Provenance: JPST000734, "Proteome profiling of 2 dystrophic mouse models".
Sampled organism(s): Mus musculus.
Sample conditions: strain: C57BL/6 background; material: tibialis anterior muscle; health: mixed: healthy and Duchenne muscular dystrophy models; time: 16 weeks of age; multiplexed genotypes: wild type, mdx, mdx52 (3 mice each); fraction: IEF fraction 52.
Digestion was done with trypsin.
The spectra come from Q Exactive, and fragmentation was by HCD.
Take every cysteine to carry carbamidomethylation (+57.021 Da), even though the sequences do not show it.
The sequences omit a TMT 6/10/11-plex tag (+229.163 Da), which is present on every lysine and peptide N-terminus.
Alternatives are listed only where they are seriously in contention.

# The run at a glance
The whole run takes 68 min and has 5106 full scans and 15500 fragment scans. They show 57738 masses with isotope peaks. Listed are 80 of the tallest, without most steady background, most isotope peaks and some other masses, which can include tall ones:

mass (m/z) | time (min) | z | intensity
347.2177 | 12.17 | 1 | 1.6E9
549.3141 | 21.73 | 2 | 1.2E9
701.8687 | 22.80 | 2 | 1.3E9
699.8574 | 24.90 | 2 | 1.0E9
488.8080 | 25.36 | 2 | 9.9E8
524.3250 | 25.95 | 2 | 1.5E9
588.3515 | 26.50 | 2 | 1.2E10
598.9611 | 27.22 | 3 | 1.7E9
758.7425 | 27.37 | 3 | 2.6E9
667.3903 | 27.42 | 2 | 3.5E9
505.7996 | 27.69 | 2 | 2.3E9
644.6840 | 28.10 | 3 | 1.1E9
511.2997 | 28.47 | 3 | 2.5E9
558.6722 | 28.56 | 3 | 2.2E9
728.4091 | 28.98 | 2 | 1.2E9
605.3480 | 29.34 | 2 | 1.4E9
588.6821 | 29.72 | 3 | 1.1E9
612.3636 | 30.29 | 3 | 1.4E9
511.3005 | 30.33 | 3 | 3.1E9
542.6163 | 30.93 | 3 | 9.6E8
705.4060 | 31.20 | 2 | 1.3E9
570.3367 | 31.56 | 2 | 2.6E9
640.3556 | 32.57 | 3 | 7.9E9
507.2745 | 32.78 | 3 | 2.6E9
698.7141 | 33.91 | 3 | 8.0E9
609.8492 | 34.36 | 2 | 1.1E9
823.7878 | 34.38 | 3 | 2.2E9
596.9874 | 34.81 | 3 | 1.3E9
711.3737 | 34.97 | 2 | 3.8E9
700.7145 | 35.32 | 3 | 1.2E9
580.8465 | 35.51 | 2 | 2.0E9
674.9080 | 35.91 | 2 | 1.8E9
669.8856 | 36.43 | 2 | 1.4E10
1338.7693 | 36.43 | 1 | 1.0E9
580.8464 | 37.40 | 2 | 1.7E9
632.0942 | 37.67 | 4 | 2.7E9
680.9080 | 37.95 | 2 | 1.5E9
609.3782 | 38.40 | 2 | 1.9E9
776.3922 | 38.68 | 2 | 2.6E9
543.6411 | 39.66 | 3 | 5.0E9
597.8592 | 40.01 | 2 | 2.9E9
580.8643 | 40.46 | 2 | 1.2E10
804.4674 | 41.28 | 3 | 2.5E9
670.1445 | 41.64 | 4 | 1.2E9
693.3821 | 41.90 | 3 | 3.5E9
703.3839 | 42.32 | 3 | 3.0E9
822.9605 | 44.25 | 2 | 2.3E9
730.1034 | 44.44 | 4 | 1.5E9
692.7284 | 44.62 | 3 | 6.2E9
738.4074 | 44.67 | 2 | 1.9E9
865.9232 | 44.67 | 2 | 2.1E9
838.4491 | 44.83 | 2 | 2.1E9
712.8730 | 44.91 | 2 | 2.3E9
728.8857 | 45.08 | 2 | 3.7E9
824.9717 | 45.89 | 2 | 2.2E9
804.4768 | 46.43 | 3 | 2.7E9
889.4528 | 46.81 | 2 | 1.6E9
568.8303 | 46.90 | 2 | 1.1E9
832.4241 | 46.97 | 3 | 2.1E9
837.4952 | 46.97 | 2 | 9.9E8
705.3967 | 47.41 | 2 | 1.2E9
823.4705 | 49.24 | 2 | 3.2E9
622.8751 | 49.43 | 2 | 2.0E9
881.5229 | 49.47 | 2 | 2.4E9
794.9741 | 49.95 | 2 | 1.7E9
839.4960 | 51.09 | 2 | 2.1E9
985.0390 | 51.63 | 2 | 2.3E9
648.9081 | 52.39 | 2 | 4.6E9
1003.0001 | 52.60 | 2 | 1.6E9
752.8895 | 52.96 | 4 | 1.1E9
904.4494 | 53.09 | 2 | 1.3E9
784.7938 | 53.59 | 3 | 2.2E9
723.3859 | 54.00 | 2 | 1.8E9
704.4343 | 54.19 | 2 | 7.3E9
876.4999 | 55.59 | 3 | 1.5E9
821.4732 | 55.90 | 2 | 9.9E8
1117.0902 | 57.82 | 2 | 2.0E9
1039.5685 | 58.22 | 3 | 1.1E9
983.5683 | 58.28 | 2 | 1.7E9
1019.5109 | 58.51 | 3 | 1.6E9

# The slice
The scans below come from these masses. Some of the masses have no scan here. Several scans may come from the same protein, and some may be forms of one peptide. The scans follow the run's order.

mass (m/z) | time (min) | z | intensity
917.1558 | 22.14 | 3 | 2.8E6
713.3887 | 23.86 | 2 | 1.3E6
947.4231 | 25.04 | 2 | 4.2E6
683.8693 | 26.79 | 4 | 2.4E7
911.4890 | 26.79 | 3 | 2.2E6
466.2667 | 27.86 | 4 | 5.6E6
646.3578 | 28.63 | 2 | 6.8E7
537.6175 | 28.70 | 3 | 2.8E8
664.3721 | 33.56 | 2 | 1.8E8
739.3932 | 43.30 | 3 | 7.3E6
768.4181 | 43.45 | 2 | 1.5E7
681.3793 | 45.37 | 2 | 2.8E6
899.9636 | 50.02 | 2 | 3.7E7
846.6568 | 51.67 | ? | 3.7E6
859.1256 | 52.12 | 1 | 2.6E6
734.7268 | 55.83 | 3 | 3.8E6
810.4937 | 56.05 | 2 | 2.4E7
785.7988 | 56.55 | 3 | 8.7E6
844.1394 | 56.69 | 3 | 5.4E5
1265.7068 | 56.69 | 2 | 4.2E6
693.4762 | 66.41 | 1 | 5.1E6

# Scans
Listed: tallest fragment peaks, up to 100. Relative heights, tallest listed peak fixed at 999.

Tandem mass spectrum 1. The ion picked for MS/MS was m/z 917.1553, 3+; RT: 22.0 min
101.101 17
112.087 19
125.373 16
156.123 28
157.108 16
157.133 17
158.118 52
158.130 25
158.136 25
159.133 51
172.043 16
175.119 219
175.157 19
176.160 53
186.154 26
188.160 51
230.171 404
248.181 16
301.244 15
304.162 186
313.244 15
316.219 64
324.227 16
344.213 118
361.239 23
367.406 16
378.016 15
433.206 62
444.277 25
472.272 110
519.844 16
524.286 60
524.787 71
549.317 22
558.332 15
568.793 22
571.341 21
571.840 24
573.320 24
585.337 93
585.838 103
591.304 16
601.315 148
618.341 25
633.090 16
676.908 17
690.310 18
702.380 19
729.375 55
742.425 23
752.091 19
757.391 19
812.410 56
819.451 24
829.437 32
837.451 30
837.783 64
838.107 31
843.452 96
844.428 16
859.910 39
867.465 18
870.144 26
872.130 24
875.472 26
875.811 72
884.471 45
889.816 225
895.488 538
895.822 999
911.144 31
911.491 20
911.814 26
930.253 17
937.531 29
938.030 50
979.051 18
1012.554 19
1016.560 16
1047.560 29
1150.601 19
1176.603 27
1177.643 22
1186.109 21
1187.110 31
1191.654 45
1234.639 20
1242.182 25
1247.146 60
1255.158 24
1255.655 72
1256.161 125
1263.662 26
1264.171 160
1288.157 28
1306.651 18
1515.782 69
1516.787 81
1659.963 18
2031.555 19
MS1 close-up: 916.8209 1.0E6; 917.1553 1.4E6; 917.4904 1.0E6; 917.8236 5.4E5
Top candidate: NQEQM(+15.99)KPLEEKQEEER selected as M+1
Assignment confidence: confident, 99%
Lower-ranked matches: none
From: 26S proteasome regulatory subunit 4 (Psmc1, P62192)
Ion assignments: 112.087 = Imm-R-NH3, 157.108 = y1-H2O, 175.119 = y1, 230.171 = intact tag, 304.162 = y2, 316.219 = a1, 344.213 = b1, 433.206 = y3, 444.277 = a2, 472.272 = b2, 524.286 = y6 2+, 524.787 = y6 2+ iso1, 573.320 = a3, 601.315 = b3, 690.310 = y5, 729.375 = b4, 812.410 = b5-CH4SO, 895.488 = p-CH4SO 3+, 895.822 = p-CH4SO 3+ iso1, 911.144 = p-NH3 3+, 1047.560 = y6, 1176.603 = y7, 1515.782 = y10, 1516.787 = y10 iso1

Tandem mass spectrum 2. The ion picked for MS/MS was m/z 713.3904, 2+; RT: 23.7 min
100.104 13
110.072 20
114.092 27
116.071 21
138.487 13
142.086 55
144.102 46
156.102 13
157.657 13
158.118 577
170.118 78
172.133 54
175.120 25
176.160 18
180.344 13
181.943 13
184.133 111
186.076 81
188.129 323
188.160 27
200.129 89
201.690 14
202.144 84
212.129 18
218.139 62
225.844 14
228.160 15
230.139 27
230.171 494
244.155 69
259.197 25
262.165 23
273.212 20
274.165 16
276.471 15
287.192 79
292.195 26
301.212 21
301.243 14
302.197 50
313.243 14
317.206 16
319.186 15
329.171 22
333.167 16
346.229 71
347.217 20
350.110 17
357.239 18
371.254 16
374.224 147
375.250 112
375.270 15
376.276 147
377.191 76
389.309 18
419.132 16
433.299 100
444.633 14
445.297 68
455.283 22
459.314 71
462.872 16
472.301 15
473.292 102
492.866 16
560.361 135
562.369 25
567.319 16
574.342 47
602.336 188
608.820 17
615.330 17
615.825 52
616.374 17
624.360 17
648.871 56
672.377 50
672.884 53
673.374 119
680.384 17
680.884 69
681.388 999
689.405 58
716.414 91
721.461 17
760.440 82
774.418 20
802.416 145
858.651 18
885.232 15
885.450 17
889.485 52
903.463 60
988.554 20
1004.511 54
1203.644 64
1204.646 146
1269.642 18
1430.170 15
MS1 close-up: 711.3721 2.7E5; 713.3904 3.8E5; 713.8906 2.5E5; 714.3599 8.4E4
Top candidate: GSVEAETM(+15.99)K
Assignment confidence: confident, 99%
Lower-ranked matches: none
From: E3 ubiquitin-protein ligase RNF213 (Rnf213, E9Q555)
Ion assignments: 230.171 = intact tag, 259.197 = a1, 287.192 = b1, 346.229 = a2, 374.224 = b2, 376.276 = y1, 445.297 = a3, 455.283 = b3-H2O, 459.314 = y2-CH4SO, 473.292 = b3, 560.361 = y3-CH4SO, 574.342 = a4, 602.336 = b4, 624.360 = y3, 673.374 = b5, 681.388 = p-CH4SO 2+, 689.405 = y4-CH4SO, 760.440 = y5-CH4SO, 774.418 = a6, 802.416 = b6, 885.450 = b7-H2O, 889.485 = y6-CH4SO, 903.463 = b7, 988.554 = y7-CH4SO

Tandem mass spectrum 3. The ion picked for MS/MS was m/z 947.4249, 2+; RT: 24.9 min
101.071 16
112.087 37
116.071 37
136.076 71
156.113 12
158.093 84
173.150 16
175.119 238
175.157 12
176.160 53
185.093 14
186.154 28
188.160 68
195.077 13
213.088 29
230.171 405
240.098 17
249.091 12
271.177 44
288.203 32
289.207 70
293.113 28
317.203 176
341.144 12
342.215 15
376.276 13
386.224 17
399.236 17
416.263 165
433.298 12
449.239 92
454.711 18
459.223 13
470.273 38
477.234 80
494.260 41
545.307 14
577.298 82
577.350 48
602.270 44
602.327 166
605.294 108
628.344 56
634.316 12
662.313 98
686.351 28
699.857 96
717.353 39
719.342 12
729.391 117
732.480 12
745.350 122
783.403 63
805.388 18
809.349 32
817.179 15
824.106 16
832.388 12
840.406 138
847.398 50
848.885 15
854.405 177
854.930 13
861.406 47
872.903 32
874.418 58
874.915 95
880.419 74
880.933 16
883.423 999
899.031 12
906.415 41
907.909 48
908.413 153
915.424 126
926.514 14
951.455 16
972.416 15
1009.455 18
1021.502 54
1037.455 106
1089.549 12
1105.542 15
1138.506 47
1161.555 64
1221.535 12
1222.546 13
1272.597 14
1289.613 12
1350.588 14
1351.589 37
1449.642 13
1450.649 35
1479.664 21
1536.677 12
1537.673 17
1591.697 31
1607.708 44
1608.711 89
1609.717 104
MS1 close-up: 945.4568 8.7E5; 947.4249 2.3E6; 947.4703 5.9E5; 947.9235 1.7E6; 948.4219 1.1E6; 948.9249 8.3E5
Top candidate: SCQGM(+15.99)YETM(+15.99)EQLR
Assignment confidence: confident, 99%
Lower-ranked matches: none
From: TBC1 domain family member 10B (Tbc1d10b, Q8BHL3)
Ion assignments: 101.071 = Imm-Q, 112.087 = Imm-R-NH3, 136.076 = Imm-Y, 158.093 = y1-NH3, 175.119 = y1, 230.171 = intact tag, 271.177 = y2-NH3, 288.203 = y2, 289.207 = a1, 317.203 = b1, 399.236 = y3-NH3, 416.263 = y3, 449.239 = a2, 459.223 = b2-H2O, 477.234 = b2, 545.307 = y4, 577.298 = a3, 605.294 = b3, 628.344 = y5-CH4SO, 634.316 = a4, 662.313 = b4, 729.391 = y6-CH4SO, 745.350 = b5-CH4SO, 809.349 = b5, 908.413 = b6-CH4SO, 915.424 = p-CH4SO 2+, 972.416 = b6, 1021.502 = y8-CH4SO, 1037.455 = b7-CH4SO, 1138.506 = b8-CH4SO

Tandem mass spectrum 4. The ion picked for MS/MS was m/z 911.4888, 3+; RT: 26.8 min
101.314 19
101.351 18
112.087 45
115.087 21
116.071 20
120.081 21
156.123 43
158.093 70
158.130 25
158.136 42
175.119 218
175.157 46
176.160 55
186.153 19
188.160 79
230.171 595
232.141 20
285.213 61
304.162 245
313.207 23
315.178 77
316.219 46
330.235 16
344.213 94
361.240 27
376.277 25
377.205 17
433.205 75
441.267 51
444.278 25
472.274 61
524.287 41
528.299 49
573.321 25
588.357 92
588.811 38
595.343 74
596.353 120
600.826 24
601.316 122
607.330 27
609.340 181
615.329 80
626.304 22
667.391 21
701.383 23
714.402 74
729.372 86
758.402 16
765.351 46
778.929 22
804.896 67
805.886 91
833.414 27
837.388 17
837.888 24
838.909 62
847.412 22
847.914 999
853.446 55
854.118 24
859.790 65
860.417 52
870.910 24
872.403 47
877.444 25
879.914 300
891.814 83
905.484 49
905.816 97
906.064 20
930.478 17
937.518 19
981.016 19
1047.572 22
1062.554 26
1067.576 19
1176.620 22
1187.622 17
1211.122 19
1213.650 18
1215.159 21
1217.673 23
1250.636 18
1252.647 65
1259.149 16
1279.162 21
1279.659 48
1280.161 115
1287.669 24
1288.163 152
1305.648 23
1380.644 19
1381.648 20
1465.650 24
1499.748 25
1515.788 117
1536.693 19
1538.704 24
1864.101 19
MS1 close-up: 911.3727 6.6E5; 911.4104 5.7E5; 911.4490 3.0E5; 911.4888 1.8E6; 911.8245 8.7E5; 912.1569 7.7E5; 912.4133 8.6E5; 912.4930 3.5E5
Top candidate: NQEQMKPLEEKQEEER
Assignment confidence: confident, 99%
Lower-ranked matches: none
From: 26S proteasome regulatory subunit 4 (Psmc1, P62192)
Ion assignments: 112.087 = Imm-R-NH3, 158.093 = y1-NH3, 175.119 = y1, 230.171 = intact tag, 304.162 = y2, 316.219 = a1, 344.213 = b1, 433.205 = y3, 444.278 = a2, 472.274 = b2, 524.287 = y6 2+, 573.321 = a3, 588.811 = y7 2+, 600.826 = b6-NH3 2+, 601.316 = b3, 609.340 = b6 2+, 701.383 = a4, 714.402 = b8 2+, 729.372 = b4, 758.402 = y10 2+, 778.929 = b9 2+, 860.417 = b5, 905.484 = p-H2O 3+, 905.816 = p-NH3 3+, 1047.572 = y6, 1176.620 = y7, 1215.159 = b14 2+, 1217.673 = b6, 1279.659 = b15 2+, 1280.161 = b15 2+ iso1, 1305.648 = y8, 1515.788 = y10

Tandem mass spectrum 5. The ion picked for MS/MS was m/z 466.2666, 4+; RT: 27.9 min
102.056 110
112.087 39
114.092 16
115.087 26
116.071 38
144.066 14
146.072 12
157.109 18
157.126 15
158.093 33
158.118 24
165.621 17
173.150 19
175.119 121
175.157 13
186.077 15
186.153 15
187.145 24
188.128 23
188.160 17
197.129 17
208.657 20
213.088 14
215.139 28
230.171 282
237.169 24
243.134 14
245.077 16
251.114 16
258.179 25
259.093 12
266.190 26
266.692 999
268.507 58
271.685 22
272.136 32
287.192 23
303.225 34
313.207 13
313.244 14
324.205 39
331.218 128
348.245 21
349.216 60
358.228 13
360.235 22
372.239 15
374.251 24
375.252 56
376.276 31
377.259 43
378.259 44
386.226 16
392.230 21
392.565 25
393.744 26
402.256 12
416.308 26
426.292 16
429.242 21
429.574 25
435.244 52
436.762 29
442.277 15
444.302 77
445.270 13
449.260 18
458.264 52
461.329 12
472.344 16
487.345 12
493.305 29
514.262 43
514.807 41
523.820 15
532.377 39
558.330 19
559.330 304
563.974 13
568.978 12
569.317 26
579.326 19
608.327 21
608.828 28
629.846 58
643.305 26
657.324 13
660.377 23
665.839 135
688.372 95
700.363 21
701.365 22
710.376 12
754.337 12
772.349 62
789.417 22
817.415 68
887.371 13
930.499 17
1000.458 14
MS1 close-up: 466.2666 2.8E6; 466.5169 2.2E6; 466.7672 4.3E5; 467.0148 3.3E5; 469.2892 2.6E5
Top candidate: TIDEELERDKR
Assignment confidence: confident, 99%
Lower-ranked matches: none
From: Thioredoxin-related transmembrane protein 2 (Tmx2, Q9D710)
Ion assignments: 102.056 = Imm-E, 112.087 = Imm-R-NH3, 157.109 = y1-H2O, 158.093 = y1-NH3, 175.119 = y1, 215.139 = int EL-CO, 230.171 = intact tag, 243.134 = int EL, 245.077 = int DE, 258.179 = y2-NH3 2+, 259.093 = int EE, 266.692 = y2 2+, 268.507 = y4 3+, 272.136 = int RD, 303.225 = a1, 324.205 = y3 2+, 331.218 = b1, 349.216 = y6 3+, 392.230 = y7 3+, 392.565 = y7 3+ iso1, 393.744 = y4-NH3 2+, 402.256 = y4 2+, 416.308 = a2, 426.292 = b2-H2O, 435.244 = y8 3+, 444.302 = b2, 458.264 = y5-NH3 2+, 514.262 = int LERD, 514.807 = y6-NH3 2+, 532.377 = y2, 559.330 = b3, 579.326 = y7-NH3 2+, 608.327 = b8 2+, 608.828 = b8 2+ iso1, 657.324 = b9-NH3 2+, 660.377 = a4, 665.839 = b9 2+, 688.372 = b4, 701.365 = y9-NH3 2+, 789.417 = a5, 817.415 = b5, 930.499 = b6

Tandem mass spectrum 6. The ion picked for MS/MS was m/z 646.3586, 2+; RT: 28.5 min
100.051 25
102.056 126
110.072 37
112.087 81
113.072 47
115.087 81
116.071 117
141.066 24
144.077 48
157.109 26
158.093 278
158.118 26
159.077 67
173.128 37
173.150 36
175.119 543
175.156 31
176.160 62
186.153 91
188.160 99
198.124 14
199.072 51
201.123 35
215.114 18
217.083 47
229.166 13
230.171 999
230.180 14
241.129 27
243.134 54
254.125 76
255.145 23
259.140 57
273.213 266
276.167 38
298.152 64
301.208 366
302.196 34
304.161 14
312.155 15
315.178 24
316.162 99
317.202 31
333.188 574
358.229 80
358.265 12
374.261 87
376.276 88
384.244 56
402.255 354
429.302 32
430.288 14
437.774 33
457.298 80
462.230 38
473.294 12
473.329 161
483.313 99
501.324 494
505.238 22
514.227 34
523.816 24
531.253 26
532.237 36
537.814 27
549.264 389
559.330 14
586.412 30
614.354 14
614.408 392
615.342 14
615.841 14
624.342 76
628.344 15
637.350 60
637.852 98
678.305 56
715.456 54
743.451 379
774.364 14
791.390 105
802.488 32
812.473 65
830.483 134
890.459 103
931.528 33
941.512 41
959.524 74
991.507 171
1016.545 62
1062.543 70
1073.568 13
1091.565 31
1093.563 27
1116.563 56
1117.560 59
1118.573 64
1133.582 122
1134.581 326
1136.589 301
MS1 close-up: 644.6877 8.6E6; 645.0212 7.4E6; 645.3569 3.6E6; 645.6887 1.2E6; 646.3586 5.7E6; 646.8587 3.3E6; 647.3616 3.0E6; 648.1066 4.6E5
Top candidate: ATVLESEGTR
Assignment confidence: confident, 99%
Lower-ranked matches: none
From: Stomatin-like protein 2, mitochondrial (Stoml2, Q99JB2)
Ion assignments: 102.056 = Imm-E, 112.087 = Imm-R-NH3, 141.066 = int GT-H2O, 157.109 = y1-H2O, 158.093 = y1-NH3, 159.077 = int GT, 173.128 = int TV-CO, 175.119 = y1, 199.072 = int ES-H2O, 201.123 = int TV, 217.083 = int ES, 230.171 = intact tag, 243.134 = int LE, 259.140 = y2-NH3, 273.213 = a1, 276.167 = y2, 301.208 = b1, 315.178 = y3-H2O, 316.162 = y3-NH3, 333.188 = y3, 374.261 = a2, 384.244 = b2-H2O, 402.255 = b2, 462.230 = y4, 473.329 = a3, 483.313 = b3-H2O, 501.324 = b3, 531.253 = y5-H2O, 532.237 = y5-NH3, 549.264 = y5, 586.412 = a4, 614.408 = b4, 637.350 = p-H2O 2+, 678.305 = y6, 715.456 = a5, 743.451 = b5, 774.364 = y7-NH3, 791.390 = y7, 802.488 = a6, 812.473 = b6-H2O, 830.483 = b6, 890.459 = y8, 931.528 = a7, 941.512 = b7-H2O, 959.524 = b7, 991.507 = y9, 1016.545 = b8

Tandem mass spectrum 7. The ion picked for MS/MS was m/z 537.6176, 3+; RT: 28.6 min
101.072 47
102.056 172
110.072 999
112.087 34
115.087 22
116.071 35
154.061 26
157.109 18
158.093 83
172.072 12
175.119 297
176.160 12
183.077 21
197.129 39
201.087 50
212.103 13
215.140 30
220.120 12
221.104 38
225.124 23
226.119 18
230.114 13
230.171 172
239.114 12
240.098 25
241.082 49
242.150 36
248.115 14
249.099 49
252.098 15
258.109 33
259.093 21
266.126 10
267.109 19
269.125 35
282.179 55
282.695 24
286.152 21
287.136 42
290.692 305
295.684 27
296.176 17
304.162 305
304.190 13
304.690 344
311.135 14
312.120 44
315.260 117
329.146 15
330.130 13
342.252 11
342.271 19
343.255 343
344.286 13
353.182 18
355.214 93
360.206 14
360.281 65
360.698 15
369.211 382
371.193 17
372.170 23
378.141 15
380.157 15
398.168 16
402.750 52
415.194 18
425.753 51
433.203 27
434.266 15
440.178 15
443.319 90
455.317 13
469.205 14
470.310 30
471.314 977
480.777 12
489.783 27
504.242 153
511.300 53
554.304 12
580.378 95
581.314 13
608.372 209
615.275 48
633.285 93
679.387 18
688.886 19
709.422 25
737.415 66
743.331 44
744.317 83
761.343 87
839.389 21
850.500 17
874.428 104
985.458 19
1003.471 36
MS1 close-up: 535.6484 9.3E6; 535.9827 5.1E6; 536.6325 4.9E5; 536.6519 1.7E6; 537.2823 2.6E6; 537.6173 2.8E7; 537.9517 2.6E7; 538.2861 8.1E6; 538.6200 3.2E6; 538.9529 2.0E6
Top candidate: no peptide assigned

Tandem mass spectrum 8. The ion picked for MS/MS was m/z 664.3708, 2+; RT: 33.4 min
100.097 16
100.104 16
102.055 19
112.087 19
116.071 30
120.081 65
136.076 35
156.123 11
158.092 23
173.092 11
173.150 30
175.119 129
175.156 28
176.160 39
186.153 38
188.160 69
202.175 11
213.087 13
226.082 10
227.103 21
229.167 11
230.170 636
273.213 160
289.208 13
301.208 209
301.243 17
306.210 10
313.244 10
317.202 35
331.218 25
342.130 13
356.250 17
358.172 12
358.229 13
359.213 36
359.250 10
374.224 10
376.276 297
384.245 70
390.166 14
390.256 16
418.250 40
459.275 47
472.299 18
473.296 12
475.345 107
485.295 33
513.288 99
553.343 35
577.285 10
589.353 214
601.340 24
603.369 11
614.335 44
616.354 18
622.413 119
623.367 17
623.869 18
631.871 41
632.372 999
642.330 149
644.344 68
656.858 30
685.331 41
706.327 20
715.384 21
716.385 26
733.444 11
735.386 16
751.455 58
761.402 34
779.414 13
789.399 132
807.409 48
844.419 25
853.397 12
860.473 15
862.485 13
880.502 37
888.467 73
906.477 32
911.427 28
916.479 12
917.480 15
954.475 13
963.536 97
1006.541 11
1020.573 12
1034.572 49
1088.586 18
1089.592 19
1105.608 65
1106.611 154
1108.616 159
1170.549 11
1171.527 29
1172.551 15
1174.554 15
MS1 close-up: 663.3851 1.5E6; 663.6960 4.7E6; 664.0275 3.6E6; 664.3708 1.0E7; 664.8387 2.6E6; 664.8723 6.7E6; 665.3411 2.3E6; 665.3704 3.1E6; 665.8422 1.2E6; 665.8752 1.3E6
Top candidate: AM(+15.99)EEFVK
Assignment confidence: confident, 99%
Lower-ranked matches: none
From: LIM and cysteine-rich domains protein 1 (Lmcd1, Q8VEE1)
Ion assignments: 102.055 = Imm-E, 120.081 = Imm-F, 230.170 = intact tag, 273.213 = a1, 301.208 = b1, 359.250 = y1-NH3, 376.276 = y1, 384.245 = b2-CH4SO, 475.345 = y2, 513.288 = b3-CH4SO, 577.285 = b3, 622.413 = y3, 632.372 = p-CH4SO 2+, 642.330 = b4-CH4SO, 706.327 = b4, 733.444 = y4-H2O, 751.455 = y4, 789.399 = b5-CH4SO, 853.397 = b5, 862.485 = y5-H2O, 880.502 = y5, 888.467 = b6-CH4SO, 963.536 = y6-CH4SO

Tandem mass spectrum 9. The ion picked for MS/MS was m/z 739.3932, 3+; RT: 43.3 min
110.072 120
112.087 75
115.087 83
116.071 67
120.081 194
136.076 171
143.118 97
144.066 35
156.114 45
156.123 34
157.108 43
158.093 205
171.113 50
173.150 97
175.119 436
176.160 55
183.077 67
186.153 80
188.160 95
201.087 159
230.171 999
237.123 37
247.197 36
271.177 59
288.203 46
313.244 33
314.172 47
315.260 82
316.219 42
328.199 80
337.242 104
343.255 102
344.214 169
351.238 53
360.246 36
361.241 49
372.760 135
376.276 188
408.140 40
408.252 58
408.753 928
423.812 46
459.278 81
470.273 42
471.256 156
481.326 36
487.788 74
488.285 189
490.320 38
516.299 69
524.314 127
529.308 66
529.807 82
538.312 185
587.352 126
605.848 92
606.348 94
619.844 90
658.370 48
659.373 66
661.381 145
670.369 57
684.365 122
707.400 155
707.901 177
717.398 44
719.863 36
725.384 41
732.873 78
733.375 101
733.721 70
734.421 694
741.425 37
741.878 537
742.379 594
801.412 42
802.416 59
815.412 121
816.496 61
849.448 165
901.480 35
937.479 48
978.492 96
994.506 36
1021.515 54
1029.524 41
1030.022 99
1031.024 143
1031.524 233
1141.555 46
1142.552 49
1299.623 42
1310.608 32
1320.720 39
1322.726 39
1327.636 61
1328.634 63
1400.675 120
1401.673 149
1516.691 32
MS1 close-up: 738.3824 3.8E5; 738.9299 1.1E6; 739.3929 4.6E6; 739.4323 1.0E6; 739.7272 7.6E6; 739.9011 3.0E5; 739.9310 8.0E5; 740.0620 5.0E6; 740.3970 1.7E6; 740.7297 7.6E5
Top candidate: NKDTGTYEDFVE(+14.02)GLR
Assignment confidence: probable, 90%
Lower-ranked matches: none
From: Myosin light chain 3 (Myl3, P09542)
Ion assignments: 112.087 = Imm-R-NH3, 120.081 = Imm-F, 136.076 = Imm-Y, 143.118 = int GL-CO, 157.108 = y1-H2O, 158.093 = y1-NH3, 171.113 = int GL, 175.119 = y1, 183.077 = int E(+14.02)G-H2O, 201.087 = int E(+14.02)G, 230.171 = intact tag, 271.177 = y2-NH3, 288.203 = y2, 314.172 = int E(+14.02)GL, 316.219 = a1, 328.199 = y3-NH3, 344.214 = b1, 351.238 = b2 2+, 408.140 = int YED, 408.753 = b3 2+, 459.278 = b4 2+, 470.273 = y4-H2O, 471.256 = y4-NH3, 487.788 = b5 2+, 488.285 = y4, 529.308 = b6-H2O 2+, 529.807 = b6-H2O 2+ iso1, 538.312 = b6 2+, 587.352 = y5, 619.844 = b7 2+, 684.365 = b8 2+, 717.398 = y6-NH3, 732.873 = b9-H2O 2+, 733.375 = b9-H2O 2+ iso1, 733.721 = p-NH3 3+, 734.421 = y6, 741.878 = b9 2+, 742.379 = b9 2+ iso1, 815.412 = b10 2+, 816.496 = b3, 849.448 = y7, 978.492 = y8, 1141.555 = y9, 1142.552 = y9 iso1, 1299.623 = y11, 1400.675 = y12, 1401.673 = y12 iso1

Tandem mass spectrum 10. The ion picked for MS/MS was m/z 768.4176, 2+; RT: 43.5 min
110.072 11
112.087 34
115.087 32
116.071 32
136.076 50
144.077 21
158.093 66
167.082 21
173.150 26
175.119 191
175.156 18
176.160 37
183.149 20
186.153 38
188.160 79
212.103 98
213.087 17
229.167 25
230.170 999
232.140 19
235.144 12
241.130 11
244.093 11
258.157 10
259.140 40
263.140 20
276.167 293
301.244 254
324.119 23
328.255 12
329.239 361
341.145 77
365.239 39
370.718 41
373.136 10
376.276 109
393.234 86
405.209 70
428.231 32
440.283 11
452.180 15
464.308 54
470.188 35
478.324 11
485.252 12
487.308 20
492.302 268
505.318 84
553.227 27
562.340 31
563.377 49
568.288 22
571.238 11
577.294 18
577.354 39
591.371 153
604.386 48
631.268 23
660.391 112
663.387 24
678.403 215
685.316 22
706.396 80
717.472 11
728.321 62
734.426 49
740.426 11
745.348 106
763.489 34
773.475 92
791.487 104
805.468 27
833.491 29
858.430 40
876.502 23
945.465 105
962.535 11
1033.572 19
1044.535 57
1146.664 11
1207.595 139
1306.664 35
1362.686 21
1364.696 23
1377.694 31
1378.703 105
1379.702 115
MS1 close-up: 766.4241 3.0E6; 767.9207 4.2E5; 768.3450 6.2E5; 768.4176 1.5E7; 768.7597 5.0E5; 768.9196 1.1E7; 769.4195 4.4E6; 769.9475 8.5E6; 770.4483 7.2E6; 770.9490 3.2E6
Top candidate: VYVSLPNEETR
Assignment confidence: confident, 99%
Lower-ranked matches: none
From: Spastin (Spast, Q9QYY8)
Ion assignments: 112.087 = Imm-R-NH3, 136.076 = Imm-Y, 158.093 = y1-NH3, 175.119 = y1, 212.103 = int PN, 230.170 = intact tag, 235.144 = int YV-CO, 244.093 = int NE, 258.157 = y2-H2O, 259.140 = y2-NH3, 263.140 = int YV, 276.167 = y2, 301.244 = a1, 329.239 = b1, 341.145 = int PNE, 373.136 = int NEE, 405.209 = y3, 464.308 = a2, 470.188 = int PNEE, 492.302 = b2, 563.377 = a3, 571.238 = int PNEET, 591.371 = b3, 631.268 = y5-NH3, 660.391 = b4-H2O, 678.403 = b4, 728.321 = y6-NH3, 745.348 = y6, 763.489 = a5, 773.475 = b5-H2O, 791.487 = b5, 858.430 = y7, 945.465 = y8, 1044.535 = y9, 1207.595 = y10

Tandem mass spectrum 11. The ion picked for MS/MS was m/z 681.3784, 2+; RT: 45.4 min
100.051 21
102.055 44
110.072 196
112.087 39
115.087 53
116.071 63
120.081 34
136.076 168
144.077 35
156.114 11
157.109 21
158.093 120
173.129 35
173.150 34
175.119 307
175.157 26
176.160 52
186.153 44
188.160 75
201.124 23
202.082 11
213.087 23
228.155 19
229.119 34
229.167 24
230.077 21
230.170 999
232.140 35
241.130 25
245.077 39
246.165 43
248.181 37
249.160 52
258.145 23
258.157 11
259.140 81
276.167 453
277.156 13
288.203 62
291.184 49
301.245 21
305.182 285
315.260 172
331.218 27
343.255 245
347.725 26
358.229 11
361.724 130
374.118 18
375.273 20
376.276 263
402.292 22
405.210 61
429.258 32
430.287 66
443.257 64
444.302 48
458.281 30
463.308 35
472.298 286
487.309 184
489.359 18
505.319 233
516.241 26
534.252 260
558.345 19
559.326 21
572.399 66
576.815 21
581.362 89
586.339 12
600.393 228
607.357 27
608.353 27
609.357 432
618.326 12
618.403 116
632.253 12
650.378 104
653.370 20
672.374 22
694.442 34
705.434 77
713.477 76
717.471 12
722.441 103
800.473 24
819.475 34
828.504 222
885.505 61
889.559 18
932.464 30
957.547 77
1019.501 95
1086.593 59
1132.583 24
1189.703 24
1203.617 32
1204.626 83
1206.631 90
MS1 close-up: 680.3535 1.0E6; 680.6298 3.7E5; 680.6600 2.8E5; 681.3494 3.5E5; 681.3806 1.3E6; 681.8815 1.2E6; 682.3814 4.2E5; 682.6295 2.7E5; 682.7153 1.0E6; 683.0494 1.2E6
Top candidate: ISGLIDEETR
Assignment confidence: likely, 75%
Lower-ranked matches: none
Ion assignments: 102.055 = Imm-E, 112.087 = Imm-R-NH3, 157.109 = y1-H2O, 158.093 = y1-NH3, 175.119 = y1, 230.170 = intact tag, 258.145 = int SGL, 258.157 = y2-H2O, 259.140 = y2-NH3, 276.167 = y2, 315.260 = a1, 343.255 = b1, 374.118 = int DEE, 402.292 = a2, 405.210 = y3, 430.287 = b2, 487.309 = b3, 516.241 = y4-H2O, 534.252 = y4, 572.399 = a4, 600.393 = b4, 632.253 = y5-NH3, 672.374 = p-H2O 2+, 713.477 = b5, 828.504 = b6, 932.464 = y8, 957.547 = b7, 1019.501 = y9, 1086.593 = b8

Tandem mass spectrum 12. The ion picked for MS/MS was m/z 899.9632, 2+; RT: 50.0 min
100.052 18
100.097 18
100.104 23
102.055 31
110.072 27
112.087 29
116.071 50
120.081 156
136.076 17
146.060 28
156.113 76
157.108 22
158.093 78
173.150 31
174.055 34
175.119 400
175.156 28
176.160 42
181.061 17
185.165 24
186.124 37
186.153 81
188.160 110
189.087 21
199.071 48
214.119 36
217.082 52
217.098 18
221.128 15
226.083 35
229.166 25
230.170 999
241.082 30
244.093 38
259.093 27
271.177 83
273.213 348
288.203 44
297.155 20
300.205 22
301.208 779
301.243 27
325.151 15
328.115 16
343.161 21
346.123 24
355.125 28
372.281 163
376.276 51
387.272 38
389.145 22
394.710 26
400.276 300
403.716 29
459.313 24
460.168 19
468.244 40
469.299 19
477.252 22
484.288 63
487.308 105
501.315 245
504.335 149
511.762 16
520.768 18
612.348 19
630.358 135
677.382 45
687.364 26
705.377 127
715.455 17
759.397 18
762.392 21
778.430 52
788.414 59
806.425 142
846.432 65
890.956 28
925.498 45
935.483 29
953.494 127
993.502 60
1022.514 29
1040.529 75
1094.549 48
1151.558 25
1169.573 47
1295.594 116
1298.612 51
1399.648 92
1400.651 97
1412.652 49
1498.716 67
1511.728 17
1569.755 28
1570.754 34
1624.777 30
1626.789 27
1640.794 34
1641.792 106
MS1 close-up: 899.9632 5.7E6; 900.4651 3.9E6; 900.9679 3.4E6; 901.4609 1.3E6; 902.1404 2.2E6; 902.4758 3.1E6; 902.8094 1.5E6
Top candidate: AVSW(+31.99)TFSEENVIR
Assignment confidence: probable, 90%
Lower-ranked matches: none
From: Thioredoxin-related transmembrane protein 2 (Tmx2, Q9D710)
Ion assignments: 102.055 = Imm-E, 112.087 = Imm-R-NH3, 120.081 = Imm-F, 157.108 = y1-H2O, 158.093 = y1-NH3, 175.119 = y1, 186.124 = int NV-CO, 189.087 = int SE-CO, 199.071 = int SE-H2O, 214.119 = int NV, 217.082 = int SE, 226.083 = int EN-H2O, 230.170 = intact tag, 241.082 = int EE-H2O, 244.093 = int EN, 259.093 = int EE, 271.177 = y2-NH3, 273.213 = a1, 288.203 = y2, 301.208 = b1, 325.151 = int ENV-H2O, 328.115 = int SEE-H2O, 343.161 = int ENV, 346.123 = int SEE, 372.281 = a2, 387.272 = y3, 400.276 = b2, 459.313 = a3, 460.168 = int SEEN, 469.299 = b3-H2O, 484.288 = y4-NH3, 487.308 = b3, 501.315 = y4, 612.348 = y5-H2O, 630.358 = y5, 677.382 = a4, 687.364 = b4-H2O, 705.377 = b4, 759.397 = y6, 778.430 = a5, 788.414 = b5-H2O, 806.425 = b5, 846.432 = y7, 890.956 = p-H2O 2+, 925.498 = a6, 935.483 = b6-H2O, 953.494 = b6, 993.502 = y8, 1022.514 = b7-H2O, 1040.529 = b7, 1094.549 = y9, 1151.558 = b8-H2O, 1169.573 = b8, 1295.594 = y10-NH3, 1298.612 = b9, 1399.648 = y11, 1400.651 = y11 iso1, 1412.652 = b10, 1498.716 = y12, 1511.728 = b11

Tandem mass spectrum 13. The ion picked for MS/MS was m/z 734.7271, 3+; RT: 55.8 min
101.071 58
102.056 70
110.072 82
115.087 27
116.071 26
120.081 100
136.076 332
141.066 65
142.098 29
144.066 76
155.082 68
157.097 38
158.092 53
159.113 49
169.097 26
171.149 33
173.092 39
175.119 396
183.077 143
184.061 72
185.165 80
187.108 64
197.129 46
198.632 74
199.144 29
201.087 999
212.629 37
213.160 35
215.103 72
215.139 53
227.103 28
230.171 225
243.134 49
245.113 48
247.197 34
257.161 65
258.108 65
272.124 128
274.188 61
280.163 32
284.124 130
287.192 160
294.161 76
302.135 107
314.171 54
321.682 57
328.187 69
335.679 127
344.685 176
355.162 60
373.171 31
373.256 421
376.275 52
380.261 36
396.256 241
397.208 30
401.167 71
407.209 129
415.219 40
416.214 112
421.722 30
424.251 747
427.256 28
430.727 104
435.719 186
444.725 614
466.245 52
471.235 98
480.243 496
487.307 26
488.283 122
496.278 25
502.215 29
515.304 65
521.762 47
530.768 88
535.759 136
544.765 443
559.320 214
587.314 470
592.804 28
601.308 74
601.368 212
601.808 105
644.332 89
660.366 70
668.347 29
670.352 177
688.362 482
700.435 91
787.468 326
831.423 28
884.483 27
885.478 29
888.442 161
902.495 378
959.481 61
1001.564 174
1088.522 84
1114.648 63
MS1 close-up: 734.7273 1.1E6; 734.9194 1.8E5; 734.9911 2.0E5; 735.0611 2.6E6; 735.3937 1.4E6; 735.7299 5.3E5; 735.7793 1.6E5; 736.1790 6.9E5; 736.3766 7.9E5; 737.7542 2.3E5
Top candidate: GHYTE(+14.02)GAELVDSVLDVVR
Assignment confidence: probable, 90%
Lower-ranked matches: none
From: Tubulin beta-4B chain (Tubb4b, P68372) (or a close relative)
Ion assignments: 102.056 = Imm-E, 110.072 = Imm-H, 136.076 = Imm-Y, 158.092 = y1-NH3, 159.113 = int SV-CO, 169.097 = int SV-H2O, 171.149 = int VV-CO, 173.092 = int E(+14.02)G-CO, 175.119 = y1, 183.077 = int E(+14.02)G-H2O, 185.165 = int LV-CO, 187.108 = int SV, 199.144 = int VV, 201.087 = int E(+14.02)G, 212.629 = b2 2+, 213.160 = int LV, 215.103 = int VD, 215.139 = int EL-CO, 227.103 = int TE(+14.02)-H2O, 230.171 = intact tag, 243.134 = int EL, 245.113 = int TE(+14.02), 257.161 = y2-NH3, 258.108 = int GAE, 272.124 = int E(+14.02)GA, 274.188 = y2, 284.124 = int TE(+14.02)G-H2O, 287.192 = b1, 294.161 = b3 2+, 302.135 = int TE(+14.02)G, 314.171 = int AEL, 328.187 = int LVD, 335.679 = b4-H2O 2+, 344.685 = b4 2+, 373.171 = int TE(+14.02)GA, 373.256 = y3, 396.256 = a2, 401.167 = int E(+14.02)GAE, 407.209 = b5-H2O 2+, 415.219 = int LVDS, 416.214 = b5 2+, 424.251 = b2, 427.256 = int VLDV, 435.719 = b6-H2O 2+, 444.725 = b6 2+, 471.235 = b7-H2O 2+, 480.243 = b7 2+, 488.283 = y4, 535.759 = b8-H2O 2+, 544.765 = b8 2+, 559.320 = a3, 587.314 = b3, 601.308 = b9 2+, 601.368 = y5, 601.808 = b9 2+ iso1, 660.366 = a4, 670.352 = b4-H2O, 688.362 = b4, 700.435 = y6, 787.468 = y7, 831.423 = b5, 884.483 = y8-H2O, 888.442 = b6, 902.495 = y8, 959.481 = b7, 1001.564 = y9, 1088.522 = b8, 1114.648 = y10

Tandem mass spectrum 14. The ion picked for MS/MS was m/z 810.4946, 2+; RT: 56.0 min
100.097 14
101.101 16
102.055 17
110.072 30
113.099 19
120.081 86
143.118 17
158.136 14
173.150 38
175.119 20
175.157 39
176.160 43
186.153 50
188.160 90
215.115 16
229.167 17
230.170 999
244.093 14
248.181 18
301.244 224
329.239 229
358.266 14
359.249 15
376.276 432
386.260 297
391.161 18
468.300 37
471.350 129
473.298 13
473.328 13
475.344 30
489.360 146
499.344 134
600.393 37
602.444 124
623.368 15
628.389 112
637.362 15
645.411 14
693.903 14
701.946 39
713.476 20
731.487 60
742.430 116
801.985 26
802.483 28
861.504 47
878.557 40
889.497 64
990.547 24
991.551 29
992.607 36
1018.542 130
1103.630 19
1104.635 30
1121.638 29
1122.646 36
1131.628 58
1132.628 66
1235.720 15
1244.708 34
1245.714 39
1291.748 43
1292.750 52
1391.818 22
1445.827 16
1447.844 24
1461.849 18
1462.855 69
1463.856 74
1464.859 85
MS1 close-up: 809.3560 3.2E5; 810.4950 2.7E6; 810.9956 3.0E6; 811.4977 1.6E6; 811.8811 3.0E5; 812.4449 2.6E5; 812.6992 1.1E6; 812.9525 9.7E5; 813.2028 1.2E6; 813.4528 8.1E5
Top candidate: VGIENFELLK
Assignment confidence: confident, 99%
Lower-ranked matches: none
From: Ribosomal protein S6 kinase alpha-5 (Rps6ka5, Q8C050)
Ion assignments: 102.055 = Imm-E, 120.081 = Imm-F, 230.170 = intact tag, 244.093 = int EN, 301.244 = a1, 329.239 = b1, 358.266 = a2, 359.249 = y1-NH3, 376.276 = y1, 386.260 = b2, 391.161 = int ENF, 471.350 = a3, 489.360 = y2, 499.344 = b3, 600.393 = a4, 602.444 = y3, 628.389 = b4, 713.476 = y4-H2O, 731.487 = y4, 742.430 = b5, 801.985 = p-NH3 2+, 802.483 = p-NH3 2+ iso1, 861.504 = a6, 878.557 = y5, 889.497 = b6, 990.547 = a7, 991.551 = a7 iso1, 992.607 = y6, 1018.542 = b7, 1103.630 = y7-H2O, 1121.638 = y7, 1122.646 = y7 iso1, 1131.628 = b8, 1132.628 = b8 iso1, 1244.708 = b9, 1245.714 = b9 iso1, 1291.748 = y9, 1292.750 = y9 iso1

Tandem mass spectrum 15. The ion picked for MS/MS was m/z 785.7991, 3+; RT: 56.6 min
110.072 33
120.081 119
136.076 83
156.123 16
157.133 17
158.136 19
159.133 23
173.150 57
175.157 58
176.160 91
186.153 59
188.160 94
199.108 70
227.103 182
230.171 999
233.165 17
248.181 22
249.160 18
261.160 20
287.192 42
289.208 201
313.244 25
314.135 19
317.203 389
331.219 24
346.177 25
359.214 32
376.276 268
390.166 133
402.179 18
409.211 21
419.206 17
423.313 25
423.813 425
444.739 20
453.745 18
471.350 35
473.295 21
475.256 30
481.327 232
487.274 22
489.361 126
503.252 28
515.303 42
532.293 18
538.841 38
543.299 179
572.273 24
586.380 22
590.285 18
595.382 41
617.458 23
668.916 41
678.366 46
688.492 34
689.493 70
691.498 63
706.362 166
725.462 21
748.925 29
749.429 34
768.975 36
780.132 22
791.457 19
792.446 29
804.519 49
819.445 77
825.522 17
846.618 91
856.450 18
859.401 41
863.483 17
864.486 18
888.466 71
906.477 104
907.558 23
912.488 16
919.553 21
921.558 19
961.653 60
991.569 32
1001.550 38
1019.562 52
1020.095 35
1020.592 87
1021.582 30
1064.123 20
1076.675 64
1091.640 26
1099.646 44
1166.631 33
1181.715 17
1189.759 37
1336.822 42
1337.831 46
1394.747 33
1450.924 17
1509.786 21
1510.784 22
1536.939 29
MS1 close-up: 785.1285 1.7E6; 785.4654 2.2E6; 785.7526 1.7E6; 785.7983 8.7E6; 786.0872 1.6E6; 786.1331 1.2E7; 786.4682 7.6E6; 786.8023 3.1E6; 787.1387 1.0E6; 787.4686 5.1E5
Top candidate: SPEYLSLFIDDKLK
Assignment confidence: confident, 99%
Lower-ranked matches: none
From: Cullin-3 (Cul3, Q9JLV5)
Ion assignments: 120.081 = Imm-F, 136.076 = Imm-Y, 199.108 = int PE-CO, 227.103 = int PE, 230.171 = intact tag, 233.165 = int LF-CO, 261.160 = int LF, 289.208 = a1, 317.203 = b1, 376.276 = y1, 390.166 = int PEY, 423.813 = y3 2+, 471.350 = y2-H2O, 473.295 = int DK, 481.327 = y4 2+, 489.361 = y2, 503.252 = int PEYL, 515.303 = a3, 538.841 = y5 2+, 543.299 = b3, 586.380 = y6-H2O 2+, 590.285 = int PEYLS, 595.382 = y6 2+, 668.916 = y7 2+, 678.366 = a4, 706.362 = b4, 725.462 = y8 2+, 768.975 = y9 2+, 791.457 = a5, 819.445 = b5, 825.522 = y10 2+, 846.618 = y3, 888.466 = b6-H2O, 906.477 = b6, 961.653 = y4, 991.569 = a7, 1001.550 = b7-H2O, 1019.562 = b7, 1020.095 = y13 2+, 1076.675 = y5, 1166.631 = b8, 1189.759 = y6, 1336.822 = y7, 1337.831 = y7 iso1, 1394.747 = b10, 1536.939 = y9

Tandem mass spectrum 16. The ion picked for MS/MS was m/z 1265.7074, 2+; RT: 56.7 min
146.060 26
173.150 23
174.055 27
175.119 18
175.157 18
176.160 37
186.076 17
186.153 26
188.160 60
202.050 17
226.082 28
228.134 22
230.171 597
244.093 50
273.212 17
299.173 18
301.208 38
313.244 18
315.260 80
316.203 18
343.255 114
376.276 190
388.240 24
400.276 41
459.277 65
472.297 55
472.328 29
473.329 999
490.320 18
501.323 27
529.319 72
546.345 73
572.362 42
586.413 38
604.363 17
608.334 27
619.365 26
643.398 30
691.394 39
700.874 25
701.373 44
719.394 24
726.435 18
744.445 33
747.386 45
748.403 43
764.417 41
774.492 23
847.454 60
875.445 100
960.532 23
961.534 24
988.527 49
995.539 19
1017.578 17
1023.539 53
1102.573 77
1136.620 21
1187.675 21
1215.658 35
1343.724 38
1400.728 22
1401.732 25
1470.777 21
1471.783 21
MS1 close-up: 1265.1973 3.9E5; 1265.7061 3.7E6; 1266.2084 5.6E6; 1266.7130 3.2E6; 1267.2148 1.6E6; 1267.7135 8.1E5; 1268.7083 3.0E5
Top candidate: LGEW(+31.99)QLNLQGINESTIPK
Assignment confidence: probable, 90%
Lower-ranked matches: none
From: Serine/threonine-protein kinase mTOR (Mtor, Q9JLN9)
Ion assignments: 226.082 = int NE-H2O, 228.134 = int LN, 230.171 = intact tag, 244.093 = int NE, 299.173 = int LQG, 315.260 = a1, 343.255 = b1, 376.276 = y1, 400.276 = b2, 473.329 = y2, 501.323 = a3, 529.319 = b3, 586.413 = y3, 719.394 = a4, 747.386 = b4, 774.492 = y5, 847.454 = a5, 875.445 = b5, 960.532 = a6, 961.534 = a6 iso1, 988.527 = b6, 1017.578 = y7, 1102.573 = b7, 1187.675 = y9, 1215.658 = b8, 1343.724 = b9, 1400.728 = b10, 1401.732 = b10 iso1

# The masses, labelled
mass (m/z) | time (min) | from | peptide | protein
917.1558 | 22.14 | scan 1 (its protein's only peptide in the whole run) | NQEQM(+15.99)KPLEEKQEEER selected as M+1 | Psmc1 (rests on one peptide)
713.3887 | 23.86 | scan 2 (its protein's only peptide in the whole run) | GSVEAETM(+15.99)K | Rnf213 (rests on one peptide)
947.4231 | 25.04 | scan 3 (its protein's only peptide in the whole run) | SCQGM(+15.99)YETM(+15.99)EQLR | Tbc1d10b (rests on one peptide)
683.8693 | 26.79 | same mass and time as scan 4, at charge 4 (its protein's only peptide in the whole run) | NQEQMKPLEEKQEEER | Psmc1 (rests on one peptide)
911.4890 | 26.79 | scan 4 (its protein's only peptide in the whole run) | NQEQMKPLEEKQEEER | Psmc1 (rests on one peptide)
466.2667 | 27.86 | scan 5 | TIDEELERDKR | Tmx2
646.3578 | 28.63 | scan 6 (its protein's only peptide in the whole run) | ATVLESEGTR | Stoml2 (rests on one peptide)
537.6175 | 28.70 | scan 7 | unassigned | -
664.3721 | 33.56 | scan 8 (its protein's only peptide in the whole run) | AM(+15.99)EEFVK | Lmcd1 (rests on one peptide)
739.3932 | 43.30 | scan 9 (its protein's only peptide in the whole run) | NKDTGTYEDFVE(+14.02)GLR | Myl3 (rests on one peptide)
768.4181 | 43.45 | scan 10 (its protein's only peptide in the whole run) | VYVSLPNEETR | Spast (rests on one peptide)
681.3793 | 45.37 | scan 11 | ISGLIDEETR (uncertain) | -
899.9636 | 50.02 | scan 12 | AVSW(+31.99)TFSEENVIR | Tmx2
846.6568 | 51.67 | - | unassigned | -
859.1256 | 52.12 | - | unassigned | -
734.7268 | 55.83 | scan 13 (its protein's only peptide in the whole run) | GHYTE(+14.02)GAELVDSVLDVVR | Tubb4b (or a close relative) (rests on one peptide)
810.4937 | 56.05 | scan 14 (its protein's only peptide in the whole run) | VGIENFELLK | Rps6ka5 (rests on one peptide)
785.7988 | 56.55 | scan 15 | SPEYLSLFIDDKLK | Cul3
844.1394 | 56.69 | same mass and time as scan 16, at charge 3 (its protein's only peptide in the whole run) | LGEW(+31.99)QLNLQGINESTIPK | Mtor (rests on one peptide)
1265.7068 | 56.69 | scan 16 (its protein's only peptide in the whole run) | LGEW(+31.99)QLNLQGINESTIPK | Mtor (rests on one peptide)
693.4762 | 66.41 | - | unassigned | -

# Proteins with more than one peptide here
- Scans 5 and 12: 2 peptides of Thioredoxin-related transmembrane protein 2 (Tmx2, Q9D710). These scans cover residues 145-155 and 241-253 of its 295 residues.